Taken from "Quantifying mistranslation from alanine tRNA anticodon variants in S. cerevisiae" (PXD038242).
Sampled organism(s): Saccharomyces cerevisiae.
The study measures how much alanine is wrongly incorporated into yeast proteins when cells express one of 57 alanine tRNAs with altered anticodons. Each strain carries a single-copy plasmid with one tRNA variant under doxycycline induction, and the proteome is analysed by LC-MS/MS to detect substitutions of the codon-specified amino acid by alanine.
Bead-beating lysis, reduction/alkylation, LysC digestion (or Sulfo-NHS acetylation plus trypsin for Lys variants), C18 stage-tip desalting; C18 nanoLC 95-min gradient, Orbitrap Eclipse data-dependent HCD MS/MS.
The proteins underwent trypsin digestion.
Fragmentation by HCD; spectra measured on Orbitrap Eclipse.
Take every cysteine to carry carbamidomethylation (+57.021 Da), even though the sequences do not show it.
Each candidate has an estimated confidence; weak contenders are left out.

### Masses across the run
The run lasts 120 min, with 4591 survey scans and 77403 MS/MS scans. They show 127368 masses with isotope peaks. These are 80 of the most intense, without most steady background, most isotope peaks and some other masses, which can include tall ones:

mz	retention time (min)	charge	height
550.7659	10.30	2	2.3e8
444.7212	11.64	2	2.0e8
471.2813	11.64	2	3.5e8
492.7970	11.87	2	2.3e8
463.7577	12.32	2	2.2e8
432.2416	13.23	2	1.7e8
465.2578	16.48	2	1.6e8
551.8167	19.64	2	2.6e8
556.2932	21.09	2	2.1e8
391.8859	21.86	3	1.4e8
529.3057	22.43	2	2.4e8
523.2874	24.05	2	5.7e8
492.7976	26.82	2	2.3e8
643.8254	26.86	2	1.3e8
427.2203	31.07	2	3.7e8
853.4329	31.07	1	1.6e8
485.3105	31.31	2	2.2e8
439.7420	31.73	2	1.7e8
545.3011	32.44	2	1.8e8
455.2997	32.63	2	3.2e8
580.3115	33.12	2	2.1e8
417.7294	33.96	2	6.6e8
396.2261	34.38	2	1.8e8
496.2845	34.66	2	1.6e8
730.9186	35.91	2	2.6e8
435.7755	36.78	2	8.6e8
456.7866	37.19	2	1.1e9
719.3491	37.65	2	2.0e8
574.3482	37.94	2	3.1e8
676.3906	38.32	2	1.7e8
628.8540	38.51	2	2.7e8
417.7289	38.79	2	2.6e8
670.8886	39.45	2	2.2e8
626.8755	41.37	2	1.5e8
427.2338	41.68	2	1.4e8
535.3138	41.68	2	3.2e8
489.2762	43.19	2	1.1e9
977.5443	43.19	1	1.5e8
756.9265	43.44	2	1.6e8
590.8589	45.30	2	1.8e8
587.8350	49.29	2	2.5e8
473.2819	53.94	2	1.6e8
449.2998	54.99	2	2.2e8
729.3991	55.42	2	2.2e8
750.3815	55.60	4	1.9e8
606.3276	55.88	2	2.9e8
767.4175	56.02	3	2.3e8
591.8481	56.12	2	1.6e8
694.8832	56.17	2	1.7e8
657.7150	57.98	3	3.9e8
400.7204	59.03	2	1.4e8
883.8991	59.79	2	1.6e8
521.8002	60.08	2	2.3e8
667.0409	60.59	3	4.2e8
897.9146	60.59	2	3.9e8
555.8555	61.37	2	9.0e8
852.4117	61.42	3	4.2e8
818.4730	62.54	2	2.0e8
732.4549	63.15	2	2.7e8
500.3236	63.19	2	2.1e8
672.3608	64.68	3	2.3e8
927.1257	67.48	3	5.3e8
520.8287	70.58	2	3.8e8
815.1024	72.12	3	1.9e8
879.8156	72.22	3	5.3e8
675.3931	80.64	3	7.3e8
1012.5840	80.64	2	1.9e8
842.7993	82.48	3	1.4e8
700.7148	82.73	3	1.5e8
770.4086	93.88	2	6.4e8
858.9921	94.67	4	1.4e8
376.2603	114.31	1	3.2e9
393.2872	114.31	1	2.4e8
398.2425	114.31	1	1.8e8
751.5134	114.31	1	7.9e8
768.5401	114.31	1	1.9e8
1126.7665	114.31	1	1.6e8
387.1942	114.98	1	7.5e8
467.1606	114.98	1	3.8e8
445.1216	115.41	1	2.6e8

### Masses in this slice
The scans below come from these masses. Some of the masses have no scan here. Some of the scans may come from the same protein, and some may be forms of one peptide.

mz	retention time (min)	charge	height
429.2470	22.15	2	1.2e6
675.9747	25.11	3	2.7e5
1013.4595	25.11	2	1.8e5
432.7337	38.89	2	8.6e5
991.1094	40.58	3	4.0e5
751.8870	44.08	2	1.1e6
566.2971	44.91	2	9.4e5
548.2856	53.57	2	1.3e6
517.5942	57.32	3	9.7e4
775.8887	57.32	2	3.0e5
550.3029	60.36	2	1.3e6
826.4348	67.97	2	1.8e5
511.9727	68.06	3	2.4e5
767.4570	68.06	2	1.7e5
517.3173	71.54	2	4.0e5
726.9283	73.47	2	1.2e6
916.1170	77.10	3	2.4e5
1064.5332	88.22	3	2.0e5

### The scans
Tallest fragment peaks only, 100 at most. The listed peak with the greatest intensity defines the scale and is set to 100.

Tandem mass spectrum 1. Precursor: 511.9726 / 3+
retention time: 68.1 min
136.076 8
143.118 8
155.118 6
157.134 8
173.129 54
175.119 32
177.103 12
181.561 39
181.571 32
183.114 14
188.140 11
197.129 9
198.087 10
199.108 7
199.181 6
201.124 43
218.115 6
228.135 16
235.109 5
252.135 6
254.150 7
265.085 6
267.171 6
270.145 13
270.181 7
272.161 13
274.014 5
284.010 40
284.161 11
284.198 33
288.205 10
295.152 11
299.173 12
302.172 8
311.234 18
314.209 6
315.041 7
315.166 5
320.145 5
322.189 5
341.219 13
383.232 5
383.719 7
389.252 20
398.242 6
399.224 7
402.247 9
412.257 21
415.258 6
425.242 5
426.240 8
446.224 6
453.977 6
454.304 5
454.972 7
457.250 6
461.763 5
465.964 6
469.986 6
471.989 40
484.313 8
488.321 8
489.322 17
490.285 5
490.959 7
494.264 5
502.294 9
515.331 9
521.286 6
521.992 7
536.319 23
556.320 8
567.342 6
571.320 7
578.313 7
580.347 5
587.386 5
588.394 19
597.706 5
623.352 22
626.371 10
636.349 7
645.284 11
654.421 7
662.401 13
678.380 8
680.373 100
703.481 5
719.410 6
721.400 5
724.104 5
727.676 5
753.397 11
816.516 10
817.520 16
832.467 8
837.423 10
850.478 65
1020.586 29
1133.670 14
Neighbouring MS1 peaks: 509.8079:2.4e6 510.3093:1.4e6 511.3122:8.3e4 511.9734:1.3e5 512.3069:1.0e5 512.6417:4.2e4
Match: VTSLLK[+42.0106]K[+42.0106]GSFTIR - probable, 90%
Protein: Intermembrane lipid transfer protein VPS13 (VPS13, Q07878)
Interpreted peaks: y6 at 680.373 | y7 at 850.478 | a2 at 173.129 | b2 at 201.124 | y1 at 175.119 | y8 at 1020.586 | y4 at 536.319 | y5 at 623.352 | y3 at 389.252 | y9 at 1133.670 | b2-H2O at 183.114 | b3-H2O at 270.145 | internal TSL-H2O at 284.161 | y2 at 288.205 | imm. K(ac) at 143.118 | internal TSL at 302.172 | y7-H2O at 832.467 | internal SLLK[+42.0106] at 484.313 | internal TSLL at 415.258 | internal K[+42.0106]K[+42.0106]G at 398.242 | y9²⁺ at 567.342 | internal SLL at 314.209 | b4-H2O at 383.232 | internal K[+42.0106]GS at 315.166 | internal LK[+42.0106]K[+42.0106] at 454.304

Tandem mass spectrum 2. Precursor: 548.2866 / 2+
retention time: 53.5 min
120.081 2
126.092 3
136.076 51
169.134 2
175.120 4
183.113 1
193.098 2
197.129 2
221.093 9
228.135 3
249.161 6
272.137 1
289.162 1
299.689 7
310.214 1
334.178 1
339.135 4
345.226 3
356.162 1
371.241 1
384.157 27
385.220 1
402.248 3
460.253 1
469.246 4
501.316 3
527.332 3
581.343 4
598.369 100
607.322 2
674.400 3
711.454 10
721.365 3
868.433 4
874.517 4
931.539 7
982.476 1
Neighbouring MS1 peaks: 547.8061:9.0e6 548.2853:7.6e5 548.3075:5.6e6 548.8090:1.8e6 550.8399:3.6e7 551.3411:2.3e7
Match: LNFNFDK[+42.0106]R - probable, 90%
Protein: Intermembrane lipid transfer protein VPS13 (VPS13, Q07878)
Interpreted peaks: y6 at 868.433 | y1 at 175.120 | y5 at 721.365 | y2 at 345.226 | b2 at 228.135 | imm. K(ac)-NH3 at 126.092 | y4 at 607.322 | imm. F at 120.081 | y7 at 982.476 | y3 at 460.253

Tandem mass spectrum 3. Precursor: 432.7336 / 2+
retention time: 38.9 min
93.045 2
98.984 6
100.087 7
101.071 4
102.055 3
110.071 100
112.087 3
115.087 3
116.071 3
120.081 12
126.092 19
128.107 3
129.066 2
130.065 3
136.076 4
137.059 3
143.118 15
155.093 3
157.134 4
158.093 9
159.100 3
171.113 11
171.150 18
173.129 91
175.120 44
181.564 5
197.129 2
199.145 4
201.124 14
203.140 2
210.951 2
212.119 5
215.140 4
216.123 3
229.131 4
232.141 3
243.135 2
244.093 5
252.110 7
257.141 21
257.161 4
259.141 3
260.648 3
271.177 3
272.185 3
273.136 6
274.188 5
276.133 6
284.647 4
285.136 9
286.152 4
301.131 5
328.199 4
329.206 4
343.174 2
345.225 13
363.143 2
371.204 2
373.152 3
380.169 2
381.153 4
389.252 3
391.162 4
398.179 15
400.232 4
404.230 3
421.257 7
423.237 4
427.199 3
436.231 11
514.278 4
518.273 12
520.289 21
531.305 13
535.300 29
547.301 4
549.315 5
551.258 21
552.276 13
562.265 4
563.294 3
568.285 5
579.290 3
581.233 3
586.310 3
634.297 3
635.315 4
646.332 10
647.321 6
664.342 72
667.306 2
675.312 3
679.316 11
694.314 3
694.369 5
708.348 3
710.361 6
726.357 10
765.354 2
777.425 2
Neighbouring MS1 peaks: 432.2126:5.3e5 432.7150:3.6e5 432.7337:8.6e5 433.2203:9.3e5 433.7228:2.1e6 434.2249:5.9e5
Match: SLENFVR - confident, 99%
Protein: Intermembrane lipid transfer protein VPS13 (VPS13, Q07878)
Interpreted peaks: a2 at 173.129 | y5 at 664.342 | y1 at 175.120 | y4 at 535.300 | b2 at 201.124 | imm. F at 120.081 | y4-NH3 at 518.273 | y5-H2O at 646.332 | y1-NH3 at 158.093 | y3 at 421.257 | y5-NH3 at 647.321 | y2 at 274.188 | internal ENF at 391.162 | y2-NH3 at 257.161 | imm. R-NH3 at 112.087 | y3-NH3 at 404.230 | internal ENF-H2O at 373.152 | imm. E at 102.055 | y6 at 777.425

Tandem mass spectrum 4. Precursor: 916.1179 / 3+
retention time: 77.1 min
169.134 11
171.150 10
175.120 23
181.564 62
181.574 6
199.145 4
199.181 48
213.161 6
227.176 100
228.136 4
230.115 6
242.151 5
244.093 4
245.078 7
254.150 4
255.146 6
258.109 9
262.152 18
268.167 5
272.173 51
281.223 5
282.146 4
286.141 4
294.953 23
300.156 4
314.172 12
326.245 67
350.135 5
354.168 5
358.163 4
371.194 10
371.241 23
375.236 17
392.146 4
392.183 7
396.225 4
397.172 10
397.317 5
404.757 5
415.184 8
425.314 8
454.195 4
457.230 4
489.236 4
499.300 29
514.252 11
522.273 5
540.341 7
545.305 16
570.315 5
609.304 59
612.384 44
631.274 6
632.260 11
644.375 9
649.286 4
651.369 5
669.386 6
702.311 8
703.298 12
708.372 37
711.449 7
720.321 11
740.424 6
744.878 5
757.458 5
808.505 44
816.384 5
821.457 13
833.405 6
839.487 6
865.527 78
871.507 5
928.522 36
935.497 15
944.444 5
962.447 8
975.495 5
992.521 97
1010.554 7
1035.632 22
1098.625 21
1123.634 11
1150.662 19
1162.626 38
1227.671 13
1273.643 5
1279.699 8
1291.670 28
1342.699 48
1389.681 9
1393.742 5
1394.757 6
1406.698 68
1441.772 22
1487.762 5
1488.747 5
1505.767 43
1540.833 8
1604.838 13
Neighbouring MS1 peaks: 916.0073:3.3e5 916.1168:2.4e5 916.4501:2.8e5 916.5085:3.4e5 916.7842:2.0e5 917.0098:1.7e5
Match: QELYDAIEFDENEDK[+42.0106]GPVLQVPR - confident, 99%
Protein: Intermembrane lipid transfer protein VPS13 (VPS13, Q07878)
Interpreted peaks: y8 at 865.527 | y2 at 272.173 | y7 at 808.505 | y5 at 612.384 | y13-NH3 at 1505.767 | y4 at 499.300 | y3 at 371.241 | y1 at 175.120 | y9 at 1035.632 | y10 at 1150.662 | b6-NH3 at 703.298 | internal AIE at 314.172 | b6 at 720.321 | b5-NH3 at 632.260 | b3 at 371.194 | internal EDK[+42.0106]-H2O at 397.172 | b2 at 258.109 | b6-H2O at 702.311 | y11 at 1279.699 | internal EDK[+42.0106] at 415.184 | b8 at 962.447 | y6 at 711.449 | internal LYD at 392.183 | a2 at 230.115 | b7 at 833.405 | y12 M+1 at 1394.757 | b5-H2O at 631.274 | y2-NH3 at 255.146 | b7-NH3 at 816.384 | b8-H2O at 944.444 | y7²⁺ at 404.757 | b3-NH3 at 354.168 | y12 at 1393.742 | internal YDA at 350.135 | internal GPV at 254.150 | internal DAI at 300.156 | internal EFD at 392.146 | b5 at 649.286

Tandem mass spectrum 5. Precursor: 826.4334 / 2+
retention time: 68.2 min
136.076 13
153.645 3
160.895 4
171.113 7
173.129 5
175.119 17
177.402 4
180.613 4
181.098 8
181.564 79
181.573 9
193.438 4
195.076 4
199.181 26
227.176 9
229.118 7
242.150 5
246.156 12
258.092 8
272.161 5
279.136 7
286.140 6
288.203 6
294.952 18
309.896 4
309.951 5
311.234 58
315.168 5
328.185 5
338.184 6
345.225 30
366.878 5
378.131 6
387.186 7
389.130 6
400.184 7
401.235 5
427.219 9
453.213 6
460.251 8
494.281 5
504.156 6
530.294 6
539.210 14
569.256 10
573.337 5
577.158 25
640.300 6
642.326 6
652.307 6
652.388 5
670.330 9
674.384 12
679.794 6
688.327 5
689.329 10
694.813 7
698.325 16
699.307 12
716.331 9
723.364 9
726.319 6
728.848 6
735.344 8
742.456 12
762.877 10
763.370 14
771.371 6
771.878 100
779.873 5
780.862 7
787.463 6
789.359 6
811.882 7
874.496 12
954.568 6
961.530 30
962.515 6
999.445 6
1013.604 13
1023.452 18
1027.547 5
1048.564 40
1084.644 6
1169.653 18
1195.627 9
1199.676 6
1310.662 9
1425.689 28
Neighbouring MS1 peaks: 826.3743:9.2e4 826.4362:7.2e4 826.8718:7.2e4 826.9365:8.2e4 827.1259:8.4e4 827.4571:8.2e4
Match: LLDDFSSSLTIDK[+42.0106]R - confident, 99%
Protein: Intermembrane lipid transfer protein VPS13 (VPS13, Q07878)
Interpreted peaks: y9 at 1048.564 | y2 at 345.225 | y8 at 961.530 | y12 at 1425.689 | a2 at 199.181 | y1 at 175.119 | y7 at 874.496 | y5 at 674.384 | b2 at 227.176 | y10 at 1195.627 | y11 at 1310.662 | y3 at 460.251 | internal DDF at 378.131 | y6 at 787.463 | y4 at 573.337

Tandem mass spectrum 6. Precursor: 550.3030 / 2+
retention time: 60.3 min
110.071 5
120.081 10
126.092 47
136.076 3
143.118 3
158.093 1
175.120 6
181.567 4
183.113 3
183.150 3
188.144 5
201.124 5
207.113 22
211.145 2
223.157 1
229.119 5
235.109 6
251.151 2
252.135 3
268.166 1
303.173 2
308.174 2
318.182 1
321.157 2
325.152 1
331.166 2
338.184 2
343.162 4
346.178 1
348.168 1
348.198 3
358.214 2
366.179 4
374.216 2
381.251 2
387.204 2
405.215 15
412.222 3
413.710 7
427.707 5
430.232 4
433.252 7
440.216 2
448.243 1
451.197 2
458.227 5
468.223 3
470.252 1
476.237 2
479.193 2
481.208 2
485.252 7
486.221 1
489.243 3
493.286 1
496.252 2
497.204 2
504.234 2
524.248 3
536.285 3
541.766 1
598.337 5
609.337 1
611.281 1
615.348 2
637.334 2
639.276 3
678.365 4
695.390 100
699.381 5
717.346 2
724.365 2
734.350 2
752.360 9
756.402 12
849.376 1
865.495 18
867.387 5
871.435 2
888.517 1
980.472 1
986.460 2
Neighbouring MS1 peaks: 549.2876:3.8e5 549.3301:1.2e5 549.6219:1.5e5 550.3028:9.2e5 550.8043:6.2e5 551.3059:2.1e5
Match: SFK[+42.0106]PIFYR - confident, 99%
Protein: Intermembrane lipid transfer protein VPS13 (VPS13, Q07878)
Interpreted peaks: y5 at 695.390 | imm. K(ac)-NH3 at 126.092 | a2 at 207.113 | y6 at 865.495 | b3 at 405.215 | imm. F at 120.081 | y3 at 485.252 | y6²⁺ at 433.252 | b2 at 235.109 | y1 at 175.120 | y4 at 598.337 | y5-NH3 at 678.365 | y5²⁺ at 348.198 | imm. K(ac) at 143.118 | imm. Y at 136.076 | internal PI-CO at 183.150 | y3-NH3 at 468.223 | internal PI at 211.145 | b5 at 615.348 | internal PIF at 358.214 | y2 at 338.184 | b3-H2O at 387.204 | internal K[+42.0106]PI at 381.251 | y2-NH3 at 321.157 | internal FK[+42.0106] at 318.182 | y1-NH3 at 158.093 | internal K[+42.0106]P at 268.166

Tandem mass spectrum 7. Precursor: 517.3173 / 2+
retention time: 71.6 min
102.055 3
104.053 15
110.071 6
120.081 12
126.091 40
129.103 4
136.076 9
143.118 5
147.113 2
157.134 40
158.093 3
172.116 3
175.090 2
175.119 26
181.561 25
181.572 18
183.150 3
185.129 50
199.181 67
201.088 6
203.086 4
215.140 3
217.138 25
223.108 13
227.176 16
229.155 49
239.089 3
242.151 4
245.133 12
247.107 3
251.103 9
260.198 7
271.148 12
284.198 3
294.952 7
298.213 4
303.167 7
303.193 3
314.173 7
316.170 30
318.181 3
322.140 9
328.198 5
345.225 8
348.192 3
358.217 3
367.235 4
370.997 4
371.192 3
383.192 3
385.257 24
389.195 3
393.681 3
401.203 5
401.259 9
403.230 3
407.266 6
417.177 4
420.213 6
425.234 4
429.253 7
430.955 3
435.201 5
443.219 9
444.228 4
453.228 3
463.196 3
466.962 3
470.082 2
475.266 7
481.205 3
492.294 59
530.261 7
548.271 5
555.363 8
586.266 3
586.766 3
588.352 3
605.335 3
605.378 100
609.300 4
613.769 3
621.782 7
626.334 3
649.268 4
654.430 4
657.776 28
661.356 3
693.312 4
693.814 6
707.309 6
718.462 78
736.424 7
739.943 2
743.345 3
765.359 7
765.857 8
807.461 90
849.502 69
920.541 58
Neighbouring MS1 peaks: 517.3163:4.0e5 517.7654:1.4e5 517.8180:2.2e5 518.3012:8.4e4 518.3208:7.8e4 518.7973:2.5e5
Match: LAMLIFK[+42.0106]R - confident, 99%
Protein: Intermembrane lipid transfer protein VPS13 (VPS13, Q07878)
Interpreted peaks: y4 at 605.378 | y5 at 718.462 | y6 at 849.502 | internal LI-CO at 199.181 | y3 at 492.294 | y7 at 920.541 | b2 at 185.129 | a2 at 157.134 | imm. K(ac)-NH3 at 126.091 | b3 at 316.170 | y1 at 175.119 | internal ML-CO at 217.138 | internal LI at 227.176 | imm. M at 104.053 | imm. F at 120.081 | internal ML at 245.133 | a4 at 401.259 | y2 at 345.225 | y3-NH3 at 475.266 | b4 at 429.253 | y2-NH3 at 328.198 | imm. K(ac) at 143.118 | internal AM at 203.086 | y1-NH3 at 158.093 | internal MLI at 358.217 | internal FK[+42.0106] at 318.181 | y4²⁺ at 303.193 | y4-NH3 at 588.352 | internal AM-CO at 175.090

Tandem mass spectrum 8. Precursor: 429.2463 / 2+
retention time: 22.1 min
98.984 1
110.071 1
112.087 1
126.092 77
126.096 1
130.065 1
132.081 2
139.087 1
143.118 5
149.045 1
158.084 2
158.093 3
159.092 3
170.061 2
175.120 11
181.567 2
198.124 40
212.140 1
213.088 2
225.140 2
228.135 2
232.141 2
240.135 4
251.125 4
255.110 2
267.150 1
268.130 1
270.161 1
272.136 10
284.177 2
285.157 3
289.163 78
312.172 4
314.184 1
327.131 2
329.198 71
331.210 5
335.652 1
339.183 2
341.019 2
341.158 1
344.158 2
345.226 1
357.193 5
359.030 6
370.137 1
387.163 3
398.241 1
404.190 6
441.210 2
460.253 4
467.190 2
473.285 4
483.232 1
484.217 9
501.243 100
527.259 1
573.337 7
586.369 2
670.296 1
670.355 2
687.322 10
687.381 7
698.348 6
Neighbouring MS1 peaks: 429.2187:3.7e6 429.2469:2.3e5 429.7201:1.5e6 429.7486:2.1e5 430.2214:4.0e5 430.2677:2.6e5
Match: K[+42.0106]NLEVGR - probable, 90%
Protein: Intermembrane lipid transfer protein VPS13 (VPS13, Q07878)
Interpreted peaks: imm. K(ac)-NH3 at 126.092 | y1 at 175.120 | y5 at 573.337 | y6 at 687.381 | a1 at 143.118 | y3 at 331.210 | y4 at 460.253 | b2 at 285.157 | y1-NH3 at 158.093 | y2 at 232.141 | y6-NH3 at 670.355 | b2-NH3 at 268.130 | imm. R-NH3 at 112.087 | y3-NH3 at 314.184 | b3 at 398.241

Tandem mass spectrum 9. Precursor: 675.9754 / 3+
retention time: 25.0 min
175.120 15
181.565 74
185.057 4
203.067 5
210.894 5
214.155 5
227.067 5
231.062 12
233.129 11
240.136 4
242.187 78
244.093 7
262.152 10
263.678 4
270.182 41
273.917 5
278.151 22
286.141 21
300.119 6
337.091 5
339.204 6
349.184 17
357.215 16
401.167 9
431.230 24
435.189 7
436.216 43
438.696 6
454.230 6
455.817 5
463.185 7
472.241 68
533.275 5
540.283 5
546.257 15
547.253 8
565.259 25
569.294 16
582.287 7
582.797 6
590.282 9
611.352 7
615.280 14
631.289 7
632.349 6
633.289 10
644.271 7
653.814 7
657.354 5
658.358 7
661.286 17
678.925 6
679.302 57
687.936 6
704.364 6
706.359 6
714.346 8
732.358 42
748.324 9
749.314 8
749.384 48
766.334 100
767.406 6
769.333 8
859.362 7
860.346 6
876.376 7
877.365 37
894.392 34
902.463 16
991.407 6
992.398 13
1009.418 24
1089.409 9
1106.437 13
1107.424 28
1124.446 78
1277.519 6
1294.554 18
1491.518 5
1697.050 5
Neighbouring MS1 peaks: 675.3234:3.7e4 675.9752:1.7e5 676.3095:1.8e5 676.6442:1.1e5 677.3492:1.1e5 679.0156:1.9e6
Match: K[+42.0106]VSDPYK[+42.0106]DDQSNESSSR - probable, 85%; or [+42.0106]-KVSDPYK[+42.0106]DDQSNESSSR - unlikely, 5%
The site of the modification is ambiguous.
Protein: Intermembrane lipid transfer protein VPS13 (VPS13, Q07878)
Interpreted peaks (first sequence): y7 at 766.334 | y10 at 1124.446 | a2 at 242.187 | b4 at 472.241 | y6 at 679.302 | y4 at 436.216 | b6 at 732.358 | b2 at 270.182 | y8-NH3 at 877.365 | y8 at 894.392 | y10-NH3 at 1107.424 | y5 at 565.259 | y9 at 1009.418 | internal PYK[+42.0106] at 431.230 | internal K[+42.0106]D at 286.141 | y11 at 1294.554 | y3 at 349.184 | y6-H2O at 661.286 | b7 at 902.463 | b5 at 569.294 | b3 at 357.215 | y1 at 175.120 | internal DPYK[+42.0106] at 546.257 | y10-H2O at 1106.437 | y9-NH3 at 992.398 | internal DD at 231.062 | y2 at 262.152 | y7-H2O at 748.324 | internal K[+42.0106]DD at 401.167 | b6-H2O at 714.346 | y13-NH3²⁺ at 769.333 | y5-H2O at 547.253 | y7-NH3 at 749.314 | internal SDPY at 463.185 | internal DQ at 244.093 | y8-H2O at 876.376 | y11-NH3 at 1277.519 | y8-H2O²⁺ at 438.696 | a6 at 704.364 | b4-H2O at 454.230 | y9-H2O at 991.407 | b3-H2O at 339.204 | internal SDP at 300.119 | internal SD at 203.067 | internal SD-H2O at 185.057

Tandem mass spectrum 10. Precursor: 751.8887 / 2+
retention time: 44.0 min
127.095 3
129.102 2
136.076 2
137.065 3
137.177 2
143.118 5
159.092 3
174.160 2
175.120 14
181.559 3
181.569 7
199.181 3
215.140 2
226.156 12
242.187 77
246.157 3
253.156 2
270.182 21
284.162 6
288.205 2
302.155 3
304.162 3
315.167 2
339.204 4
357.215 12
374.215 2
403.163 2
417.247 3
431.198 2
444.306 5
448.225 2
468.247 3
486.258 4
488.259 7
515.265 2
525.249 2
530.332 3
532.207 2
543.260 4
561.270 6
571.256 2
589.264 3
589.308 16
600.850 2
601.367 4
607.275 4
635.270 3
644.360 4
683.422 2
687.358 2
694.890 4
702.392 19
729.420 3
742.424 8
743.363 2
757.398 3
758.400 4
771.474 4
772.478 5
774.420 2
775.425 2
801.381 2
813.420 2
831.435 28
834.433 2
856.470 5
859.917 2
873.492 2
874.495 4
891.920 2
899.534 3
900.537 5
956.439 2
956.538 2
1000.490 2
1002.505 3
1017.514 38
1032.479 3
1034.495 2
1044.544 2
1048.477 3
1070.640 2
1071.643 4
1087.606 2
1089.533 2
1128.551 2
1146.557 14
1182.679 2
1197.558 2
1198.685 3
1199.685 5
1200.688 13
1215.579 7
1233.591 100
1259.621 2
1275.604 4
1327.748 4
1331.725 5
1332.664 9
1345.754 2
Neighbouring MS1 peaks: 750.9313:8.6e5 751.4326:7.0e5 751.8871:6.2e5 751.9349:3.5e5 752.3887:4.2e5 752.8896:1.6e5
Match: K[+42.0106]VSEWELTNQAR - confident, 99%
Protein: Intermembrane lipid transfer protein VPS13 (VPS13, Q07878)
Interpreted peaks: y10 at 1233.591 | a2 at 242.187 | y8 at 1017.514 | y7 at 831.435 | b2 at 270.182 | y6 at 702.392 | y5 at 589.308 | y1 at 175.120 | y9 at 1146.557 | b3 at 357.215 | y11 at 1332.664 | y4 at 488.259 | y10-H2O at 1215.579 | a1 at 143.118 | b4 at 486.258 | b3-H2O at 339.204 | b4-H2O at 468.247 | imm. W at 159.092 | y2 at 246.157 | internal LT at 215.140 | y9-H2O at 1128.551 | b6 at 801.381 | y8-NH3 at 1000.490 | y7-H2O at 813.420 | y3 at 374.215 | internal SEWE at 532.207 | internal SEW at 403.163 | b2-NH3 at 253.156

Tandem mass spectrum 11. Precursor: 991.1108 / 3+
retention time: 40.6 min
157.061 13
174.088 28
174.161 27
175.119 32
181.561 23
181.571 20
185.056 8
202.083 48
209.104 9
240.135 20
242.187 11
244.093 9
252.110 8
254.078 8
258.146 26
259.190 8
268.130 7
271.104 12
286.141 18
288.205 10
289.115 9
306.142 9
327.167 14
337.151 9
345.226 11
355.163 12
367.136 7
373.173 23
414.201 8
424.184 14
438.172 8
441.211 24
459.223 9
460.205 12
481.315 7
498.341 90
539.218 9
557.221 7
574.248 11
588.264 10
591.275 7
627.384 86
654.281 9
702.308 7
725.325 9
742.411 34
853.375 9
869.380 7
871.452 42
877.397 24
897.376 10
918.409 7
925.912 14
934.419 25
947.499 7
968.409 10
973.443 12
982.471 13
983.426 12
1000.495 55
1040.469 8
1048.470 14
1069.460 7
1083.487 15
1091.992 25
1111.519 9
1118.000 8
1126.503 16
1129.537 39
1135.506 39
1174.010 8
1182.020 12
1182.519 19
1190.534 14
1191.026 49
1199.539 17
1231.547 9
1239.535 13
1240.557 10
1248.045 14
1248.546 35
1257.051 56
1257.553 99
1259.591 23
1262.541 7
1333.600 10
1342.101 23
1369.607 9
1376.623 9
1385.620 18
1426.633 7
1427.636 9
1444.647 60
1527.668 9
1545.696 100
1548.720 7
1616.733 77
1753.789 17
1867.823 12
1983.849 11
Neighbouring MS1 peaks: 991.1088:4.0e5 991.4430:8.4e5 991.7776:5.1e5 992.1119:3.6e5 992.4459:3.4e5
Match: NSSK[+42.0106]DQSSIDNHATGEEEEEDEPLLR - confident, 99%
Protein: Intermembrane lipid transfer protein VPS13 (VPS13, Q07878)
Interpreted peaks: y13 at 1545.696 | y22²⁺ M+1 at 1257.553 | y4 at 498.341 | y5 at 627.384 | y14 at 1616.733 | y12 at 1444.647 | y22²⁺ at 1257.051 | y8 at 1000.495 | y21-NH3²⁺ at 1191.026 | b2 at 202.083 | y7 at 871.452 | y9 at 1129.537 | y20²⁺ at 1135.506 | y22-NH3²⁺ at 1248.546 | y6 at 742.411 | y1 at 175.119 | a2 at 174.088 | internal SK[+42.0106] at 258.146 | y16²⁺ at 934.419 | y19²⁺ at 1091.992 | b4-H2O at 441.211 | y15²⁺ at 877.397 | y23²⁺ at 1342.101 | internal SK[+42.0106]D at 373.173 | internal SK[+42.0106]-H2O at 240.135 | y24²⁺ at 1385.620 | internal K[+42.0106]D at 286.141 | y21²⁺ at 1199.539 | y15 at 1753.789 | y20-H2O²⁺ at 1126.503 | y19-NH3²⁺ at 1083.487 | y16-NH3²⁺ at 925.912 | y18²⁺ at 1048.470 | y22-H2O²⁺ at 1248.045 | y21-H2O²⁺ at 1190.534 | y16 at 1867.823 | internal SK[+42.0106]D-H2O at 355.163 | b3-H2O at 271.104 | internal SSK[+42.0106]D at 460.205 | y17-NH3²⁺ at 983.426 | b5 at 574.248 | y23-NH3²⁺ at 1333.600 | y2 at 288.205 | b13 M+1 at 1427.636 | b4 at 459.223 | y11-H2O at 1369.607 | b14 at 1527.668 | internal HA at 209.104 | internal DQ at 244.093 | y9-H2O at 1111.519 | b3 at 289.115 | y24-H2O²⁺ at 1376.623 | internal K[+42.0106]DQ at 414.201 | b2-NH3 at 185.056 | internal NH at 252.110 | internal DNHA at 438.172 | b5-NH3 at 557.221 | b6 at 702.308 | internal DNH at 367.136 | b13 at 1426.633 | y4-NH3 at 481.315

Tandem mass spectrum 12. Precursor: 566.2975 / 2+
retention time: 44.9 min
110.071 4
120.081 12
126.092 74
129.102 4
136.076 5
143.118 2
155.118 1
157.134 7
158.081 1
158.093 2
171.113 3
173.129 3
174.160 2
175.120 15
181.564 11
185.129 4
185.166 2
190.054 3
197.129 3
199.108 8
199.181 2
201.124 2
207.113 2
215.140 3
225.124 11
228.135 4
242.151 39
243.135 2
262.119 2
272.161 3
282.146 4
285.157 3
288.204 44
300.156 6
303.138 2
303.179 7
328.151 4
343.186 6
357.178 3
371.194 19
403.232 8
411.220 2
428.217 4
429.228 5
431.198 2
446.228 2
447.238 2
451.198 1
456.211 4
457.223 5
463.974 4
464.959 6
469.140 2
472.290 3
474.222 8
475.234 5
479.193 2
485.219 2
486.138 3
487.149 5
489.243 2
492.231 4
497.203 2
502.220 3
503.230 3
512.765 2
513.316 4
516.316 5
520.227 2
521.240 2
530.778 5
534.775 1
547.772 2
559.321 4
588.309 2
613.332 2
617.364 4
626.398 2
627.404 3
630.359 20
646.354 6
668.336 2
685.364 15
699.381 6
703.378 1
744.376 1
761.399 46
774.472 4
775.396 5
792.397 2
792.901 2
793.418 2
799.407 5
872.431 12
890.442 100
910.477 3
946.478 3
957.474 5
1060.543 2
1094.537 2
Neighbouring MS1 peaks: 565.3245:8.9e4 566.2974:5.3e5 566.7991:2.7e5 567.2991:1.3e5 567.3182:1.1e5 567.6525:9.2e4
Match: AK[+42.0106]EMNLDLR - confident, 99%
Protein: Intermembrane lipid transfer protein VPS13 (VPS13, Q07878)
Interpreted peaks: y7 at 890.442 | imm. K(ac)-NH3 at 126.092 | y6 at 761.399 | y2 at 288.204 | b2 at 242.151 | y5 at 630.359 | b3 at 371.194 | y1 at 175.120 | y7-H2O at 872.431 | b2-NH3 at 225.124 | y3 at 403.232 | internal K[+42.0106]E at 300.156 | y4 at 516.316 | y8²⁺ at 530.778 | b8 at 957.474 | internal K[+42.0106]E-H2O at 282.146 | internal NL at 228.135 | internal K[+42.0106]E-CO at 272.161 | y1-NH3 at 158.093 | imm. K(ac) at 143.118 | y5-NH3 at 613.332 | internal K[+42.0106]EM at 431.198 | y8 at 1060.543 | y6-NH3 at 744.376

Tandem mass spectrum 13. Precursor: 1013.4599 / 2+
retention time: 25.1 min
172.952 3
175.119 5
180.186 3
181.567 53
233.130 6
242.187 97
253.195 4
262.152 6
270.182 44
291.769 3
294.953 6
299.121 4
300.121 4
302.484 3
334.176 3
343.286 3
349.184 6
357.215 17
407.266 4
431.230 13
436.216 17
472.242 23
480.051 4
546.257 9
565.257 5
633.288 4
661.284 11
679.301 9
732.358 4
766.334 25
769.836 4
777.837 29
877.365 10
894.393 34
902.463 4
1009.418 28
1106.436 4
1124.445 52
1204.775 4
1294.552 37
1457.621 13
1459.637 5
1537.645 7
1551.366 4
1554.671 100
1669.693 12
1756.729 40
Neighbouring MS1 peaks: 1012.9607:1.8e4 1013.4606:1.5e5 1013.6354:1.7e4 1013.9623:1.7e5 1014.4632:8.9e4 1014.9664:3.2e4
Same neutral mass as scan 9, in a different charge state and at about the same time. Shared peaks include that scan's y4, y5, y6, y7, y8, y9, y10 and y11.
Match: K[+42.0106]VSDPYK[+42.0106]DDQSNESSSR - probable, 90%
Protein: Intermembrane lipid transfer protein VPS13 (VPS13, Q07878)
Interpreted peaks: y13 at 1554.671 | a2 at 242.187 | y10 at 1124.445 | b2 at 270.182 | y15 at 1756.729 | y11 at 1294.552 | y8 at 894.393 | y13²⁺ at 777.837 | y9 at 1009.418 | y7 at 766.334 | b4 at 472.242 | y4 at 436.216 | b3 at 357.215 | y12 at 1457.621 | internal PYK[+42.0106] at 431.230 | y14 at 1669.693 | internal PYK[+42.0106]DD at 661.284 | y8-NH3 at 877.365 | internal DPYK[+42.0106] at 546.257 | y6 at 679.301 | y13-NH3 at 1537.645 | y3 at 349.184 | y2 at 262.152 | y1 at 175.119 | y5 at 565.257 | b7 at 902.463 | internal SDP at 300.121 | b6 at 732.358 | y10-H2O at 1106.436 | internal YK[+42.0106] at 334.176

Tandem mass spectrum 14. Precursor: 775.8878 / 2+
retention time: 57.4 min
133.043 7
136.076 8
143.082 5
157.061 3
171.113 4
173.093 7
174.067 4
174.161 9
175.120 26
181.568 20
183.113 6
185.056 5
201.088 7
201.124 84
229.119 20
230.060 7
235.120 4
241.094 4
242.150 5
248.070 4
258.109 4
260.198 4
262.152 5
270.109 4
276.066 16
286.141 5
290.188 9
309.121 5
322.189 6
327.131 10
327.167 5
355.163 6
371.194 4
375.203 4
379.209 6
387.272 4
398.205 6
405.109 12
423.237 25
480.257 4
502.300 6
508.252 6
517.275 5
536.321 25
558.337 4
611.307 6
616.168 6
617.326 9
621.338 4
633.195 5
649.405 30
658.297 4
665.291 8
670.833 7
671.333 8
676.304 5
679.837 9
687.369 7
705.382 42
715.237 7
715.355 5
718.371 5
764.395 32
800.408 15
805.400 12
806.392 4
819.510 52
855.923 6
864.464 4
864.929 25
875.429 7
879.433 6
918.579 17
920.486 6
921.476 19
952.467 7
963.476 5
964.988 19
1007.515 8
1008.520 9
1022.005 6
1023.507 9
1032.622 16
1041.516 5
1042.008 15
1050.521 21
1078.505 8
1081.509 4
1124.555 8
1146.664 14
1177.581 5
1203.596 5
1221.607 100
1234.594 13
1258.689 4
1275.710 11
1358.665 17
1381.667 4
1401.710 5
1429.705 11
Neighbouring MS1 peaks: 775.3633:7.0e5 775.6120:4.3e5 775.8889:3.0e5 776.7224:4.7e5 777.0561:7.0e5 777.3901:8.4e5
Match: CDENNVK[+42.0106]IITFR - confident, 99%
Protein: Intermembrane lipid transfer protein VPS13 (VPS13, Q07878)
Interpreted peaks: y6 at 819.510 | y5 at 649.405 | y1 at 175.120 | y3 at 423.237 | y4 at 536.321 | y7 at 918.579 | y8 at 1032.622 | b2 at 276.066 | y9 at 1146.664 | b3 at 405.109 | y10 at 1275.710 | a1 at 133.043 | b6-NH3 at 715.237 | y2 at 322.189 | b5-NH3 at 616.168 | b5 at 633.195 | y10-NH3 at 1258.689 | a2 at 248.070

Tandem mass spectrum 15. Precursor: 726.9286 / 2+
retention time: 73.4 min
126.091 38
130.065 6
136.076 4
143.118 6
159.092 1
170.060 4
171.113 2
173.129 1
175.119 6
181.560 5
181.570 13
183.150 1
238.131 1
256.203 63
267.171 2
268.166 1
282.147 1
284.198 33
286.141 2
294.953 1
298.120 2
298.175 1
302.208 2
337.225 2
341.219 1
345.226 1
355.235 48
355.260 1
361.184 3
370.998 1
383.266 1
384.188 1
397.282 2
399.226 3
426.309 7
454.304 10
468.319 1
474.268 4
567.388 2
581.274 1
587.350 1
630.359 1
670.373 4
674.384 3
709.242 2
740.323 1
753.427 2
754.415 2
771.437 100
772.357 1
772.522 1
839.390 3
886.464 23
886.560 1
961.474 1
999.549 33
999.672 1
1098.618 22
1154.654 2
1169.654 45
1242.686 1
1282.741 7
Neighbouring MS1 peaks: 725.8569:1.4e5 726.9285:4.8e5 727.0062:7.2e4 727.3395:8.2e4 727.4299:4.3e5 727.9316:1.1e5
Match: K[+42.0106]LAVLDPSILGER - confident, 98%
Protein: Intermembrane lipid transfer protein VPS13 (VPS13, Q07878)
Interpreted peaks: y7 at 771.437 | a2 at 256.203 | b3 at 355.235 | y11 at 1169.654 | imm. K(ac)-NH3 at 126.091 | b2 at 284.198 | y9 at 999.549 | y8 at 886.464 | y10 at 1098.618 | b4 at 454.304 | a4 at 426.309 | y12 at 1282.741 | y1 at 175.119 | a1 at 143.118 | y4 at 474.268 | y3 at 361.184 | internal AVLD at 399.226 | y6 at 674.384 | y7-H2O at 753.427 | internal AV at 171.113 | b2-NH3 at 267.171 | internal LAVL at 397.282 | y7-NH3 at 754.415 | b5 at 567.388 | b3-H2O at 337.225 | y5 at 587.350 | internal PSI at 298.175

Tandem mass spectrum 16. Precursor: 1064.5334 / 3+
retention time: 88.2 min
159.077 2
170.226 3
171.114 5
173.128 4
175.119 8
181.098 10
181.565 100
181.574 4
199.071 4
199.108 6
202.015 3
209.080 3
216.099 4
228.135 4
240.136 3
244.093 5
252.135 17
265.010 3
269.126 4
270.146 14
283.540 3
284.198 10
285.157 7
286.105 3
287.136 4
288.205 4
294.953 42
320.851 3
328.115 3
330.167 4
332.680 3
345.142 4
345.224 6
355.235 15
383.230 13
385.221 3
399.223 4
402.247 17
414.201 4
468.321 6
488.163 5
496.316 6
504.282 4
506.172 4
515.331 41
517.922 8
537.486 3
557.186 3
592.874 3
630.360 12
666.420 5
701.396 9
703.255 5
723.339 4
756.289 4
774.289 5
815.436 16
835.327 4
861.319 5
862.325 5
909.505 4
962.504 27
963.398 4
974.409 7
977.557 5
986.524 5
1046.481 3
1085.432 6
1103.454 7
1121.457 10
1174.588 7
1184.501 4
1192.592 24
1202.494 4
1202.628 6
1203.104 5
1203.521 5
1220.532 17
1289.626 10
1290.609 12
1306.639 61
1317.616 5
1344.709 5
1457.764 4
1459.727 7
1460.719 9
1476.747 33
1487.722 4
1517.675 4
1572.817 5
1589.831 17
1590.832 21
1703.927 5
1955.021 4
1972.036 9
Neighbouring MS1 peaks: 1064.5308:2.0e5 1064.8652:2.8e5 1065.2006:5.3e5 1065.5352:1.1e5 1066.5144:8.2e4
Match: ASQSSDSESIEVPTAILK[+42.0106]NETFNADLGGLR - confident, 99%
Protein: Intermembrane lipid transfer protein VPS13 (VPS13, Q07878)
Interpreted peaks: y12 at 1306.639 | y5 at 515.331 | y13 at 1476.747 | y9 at 962.504 | y11 at 1192.592 | y14 M+1 at 1590.832 | y14 at 1589.831 | y4 at 402.247 | internal PTA-H2O at 252.135 | b12 at 1220.532 | y8 at 815.436 | internal PTA at 270.146 | internal PTAI at 383.230 | y6 at 630.360 | b11 at 1121.457 | internal LK[+42.0106] at 284.198 | y12-NH3 at 1289.626 | internal PT-H2O at 181.098 | y7 at 701.396 | y18 at 1972.036 | y13-NH3 M+1 at 1460.719 | y1 at 175.119 | y13-NH3 at 1459.727 | b10-H2O at 974.409 | b11-H2O at 1103.454 | internal K[+42.0106]N at 285.157 | y11-H2O at 1174.588 | y3 at 345.224 | internal PT at 199.108 | internal AILK[+42.0106] at 468.321 | internal PTAIL at 496.316 | b8-H2O at 774.289 | b12-NH3 at 1203.521 | b9-H2O M+1 at 862.325 | internal NE at 244.093 | y14-NH3 at 1572.817 | internal LG at 171.114 | internal PTAILK[+42.0106] at 666.420 | b9-H2O at 861.319 | y18²⁺ at 986.524 | y18-NH3 at 1955.021 | internal LGG at 228.135 | internal K[+42.0106]NE at 414.201 | b3-H2O at 269.126 | b3 at 287.136 | y8-H2O²⁺ at 399.223 | internal ESI at 330.167 | y2 at 288.205 | internal NET at 345.142 | internal SQ at 216.099 | y4-NH3 at 385.221 | b2 at 159.077

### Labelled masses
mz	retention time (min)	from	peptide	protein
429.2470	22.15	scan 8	K[+42.0106]NLEVGR	VPS13
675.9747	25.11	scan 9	K[+42.0106]VSDPYK[+42.0106]DDQSNESSSR (site uncertain)	VPS13
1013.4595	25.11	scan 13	K[+42.0106]VSDPYK[+42.0106]DDQSNESSSR	VPS13
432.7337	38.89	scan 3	SLENFVR	VPS13
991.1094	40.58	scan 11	NSSK[+42.0106]DQSSIDNHATGEEEEEDEPLLR	VPS13
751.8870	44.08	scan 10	K[+42.0106]VSEWELTNQAR	VPS13
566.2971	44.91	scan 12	AK[+42.0106]EMNLDLR	VPS13
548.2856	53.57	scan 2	LNFNFDK[+42.0106]R	VPS13
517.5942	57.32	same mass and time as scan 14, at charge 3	CDENNVK[+42.0106]IITFR	VPS13
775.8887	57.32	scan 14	CDENNVK[+42.0106]IITFR	VPS13
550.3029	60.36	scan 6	SFK[+42.0106]PIFYR	VPS13
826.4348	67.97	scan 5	LLDDFSSSLTIDK[+42.0106]R	VPS13
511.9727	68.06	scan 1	VTSLLK[+42.0106]K[+42.0106]GSFTIR	VPS13
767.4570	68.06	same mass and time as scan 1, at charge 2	VTSLLK[+42.0106]K[+42.0106]GSFTIR	VPS13
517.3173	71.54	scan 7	LAMLIFK[+42.0106]R	VPS13
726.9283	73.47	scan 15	K[+42.0106]LAVLDPSILGER	VPS13
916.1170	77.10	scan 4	QELYDAIEFDENEDK[+42.0106]GPVLQVPR	VPS13
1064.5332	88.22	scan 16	ASQSSDSESIEVPTAILK[+42.0106]NETFNADLGGLR	VPS13

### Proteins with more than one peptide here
- Scans 1, 2, 3, 4, 5, 6, 7, 8, 9, 10, 11, 12, 13, 14, 15 and 16: 15 peptides of Intermembrane lipid transfer protein VPS13 (VPS13, Q07878). These scans cover residues 113-124, 240-246, 486-508, 515-527, 582-607, 932-948, 1490-1496, 1626-1639, 1668-1675, 1708-1720, 1723-1752, 1973-1984 and 2443-2467 of its 3144 residues.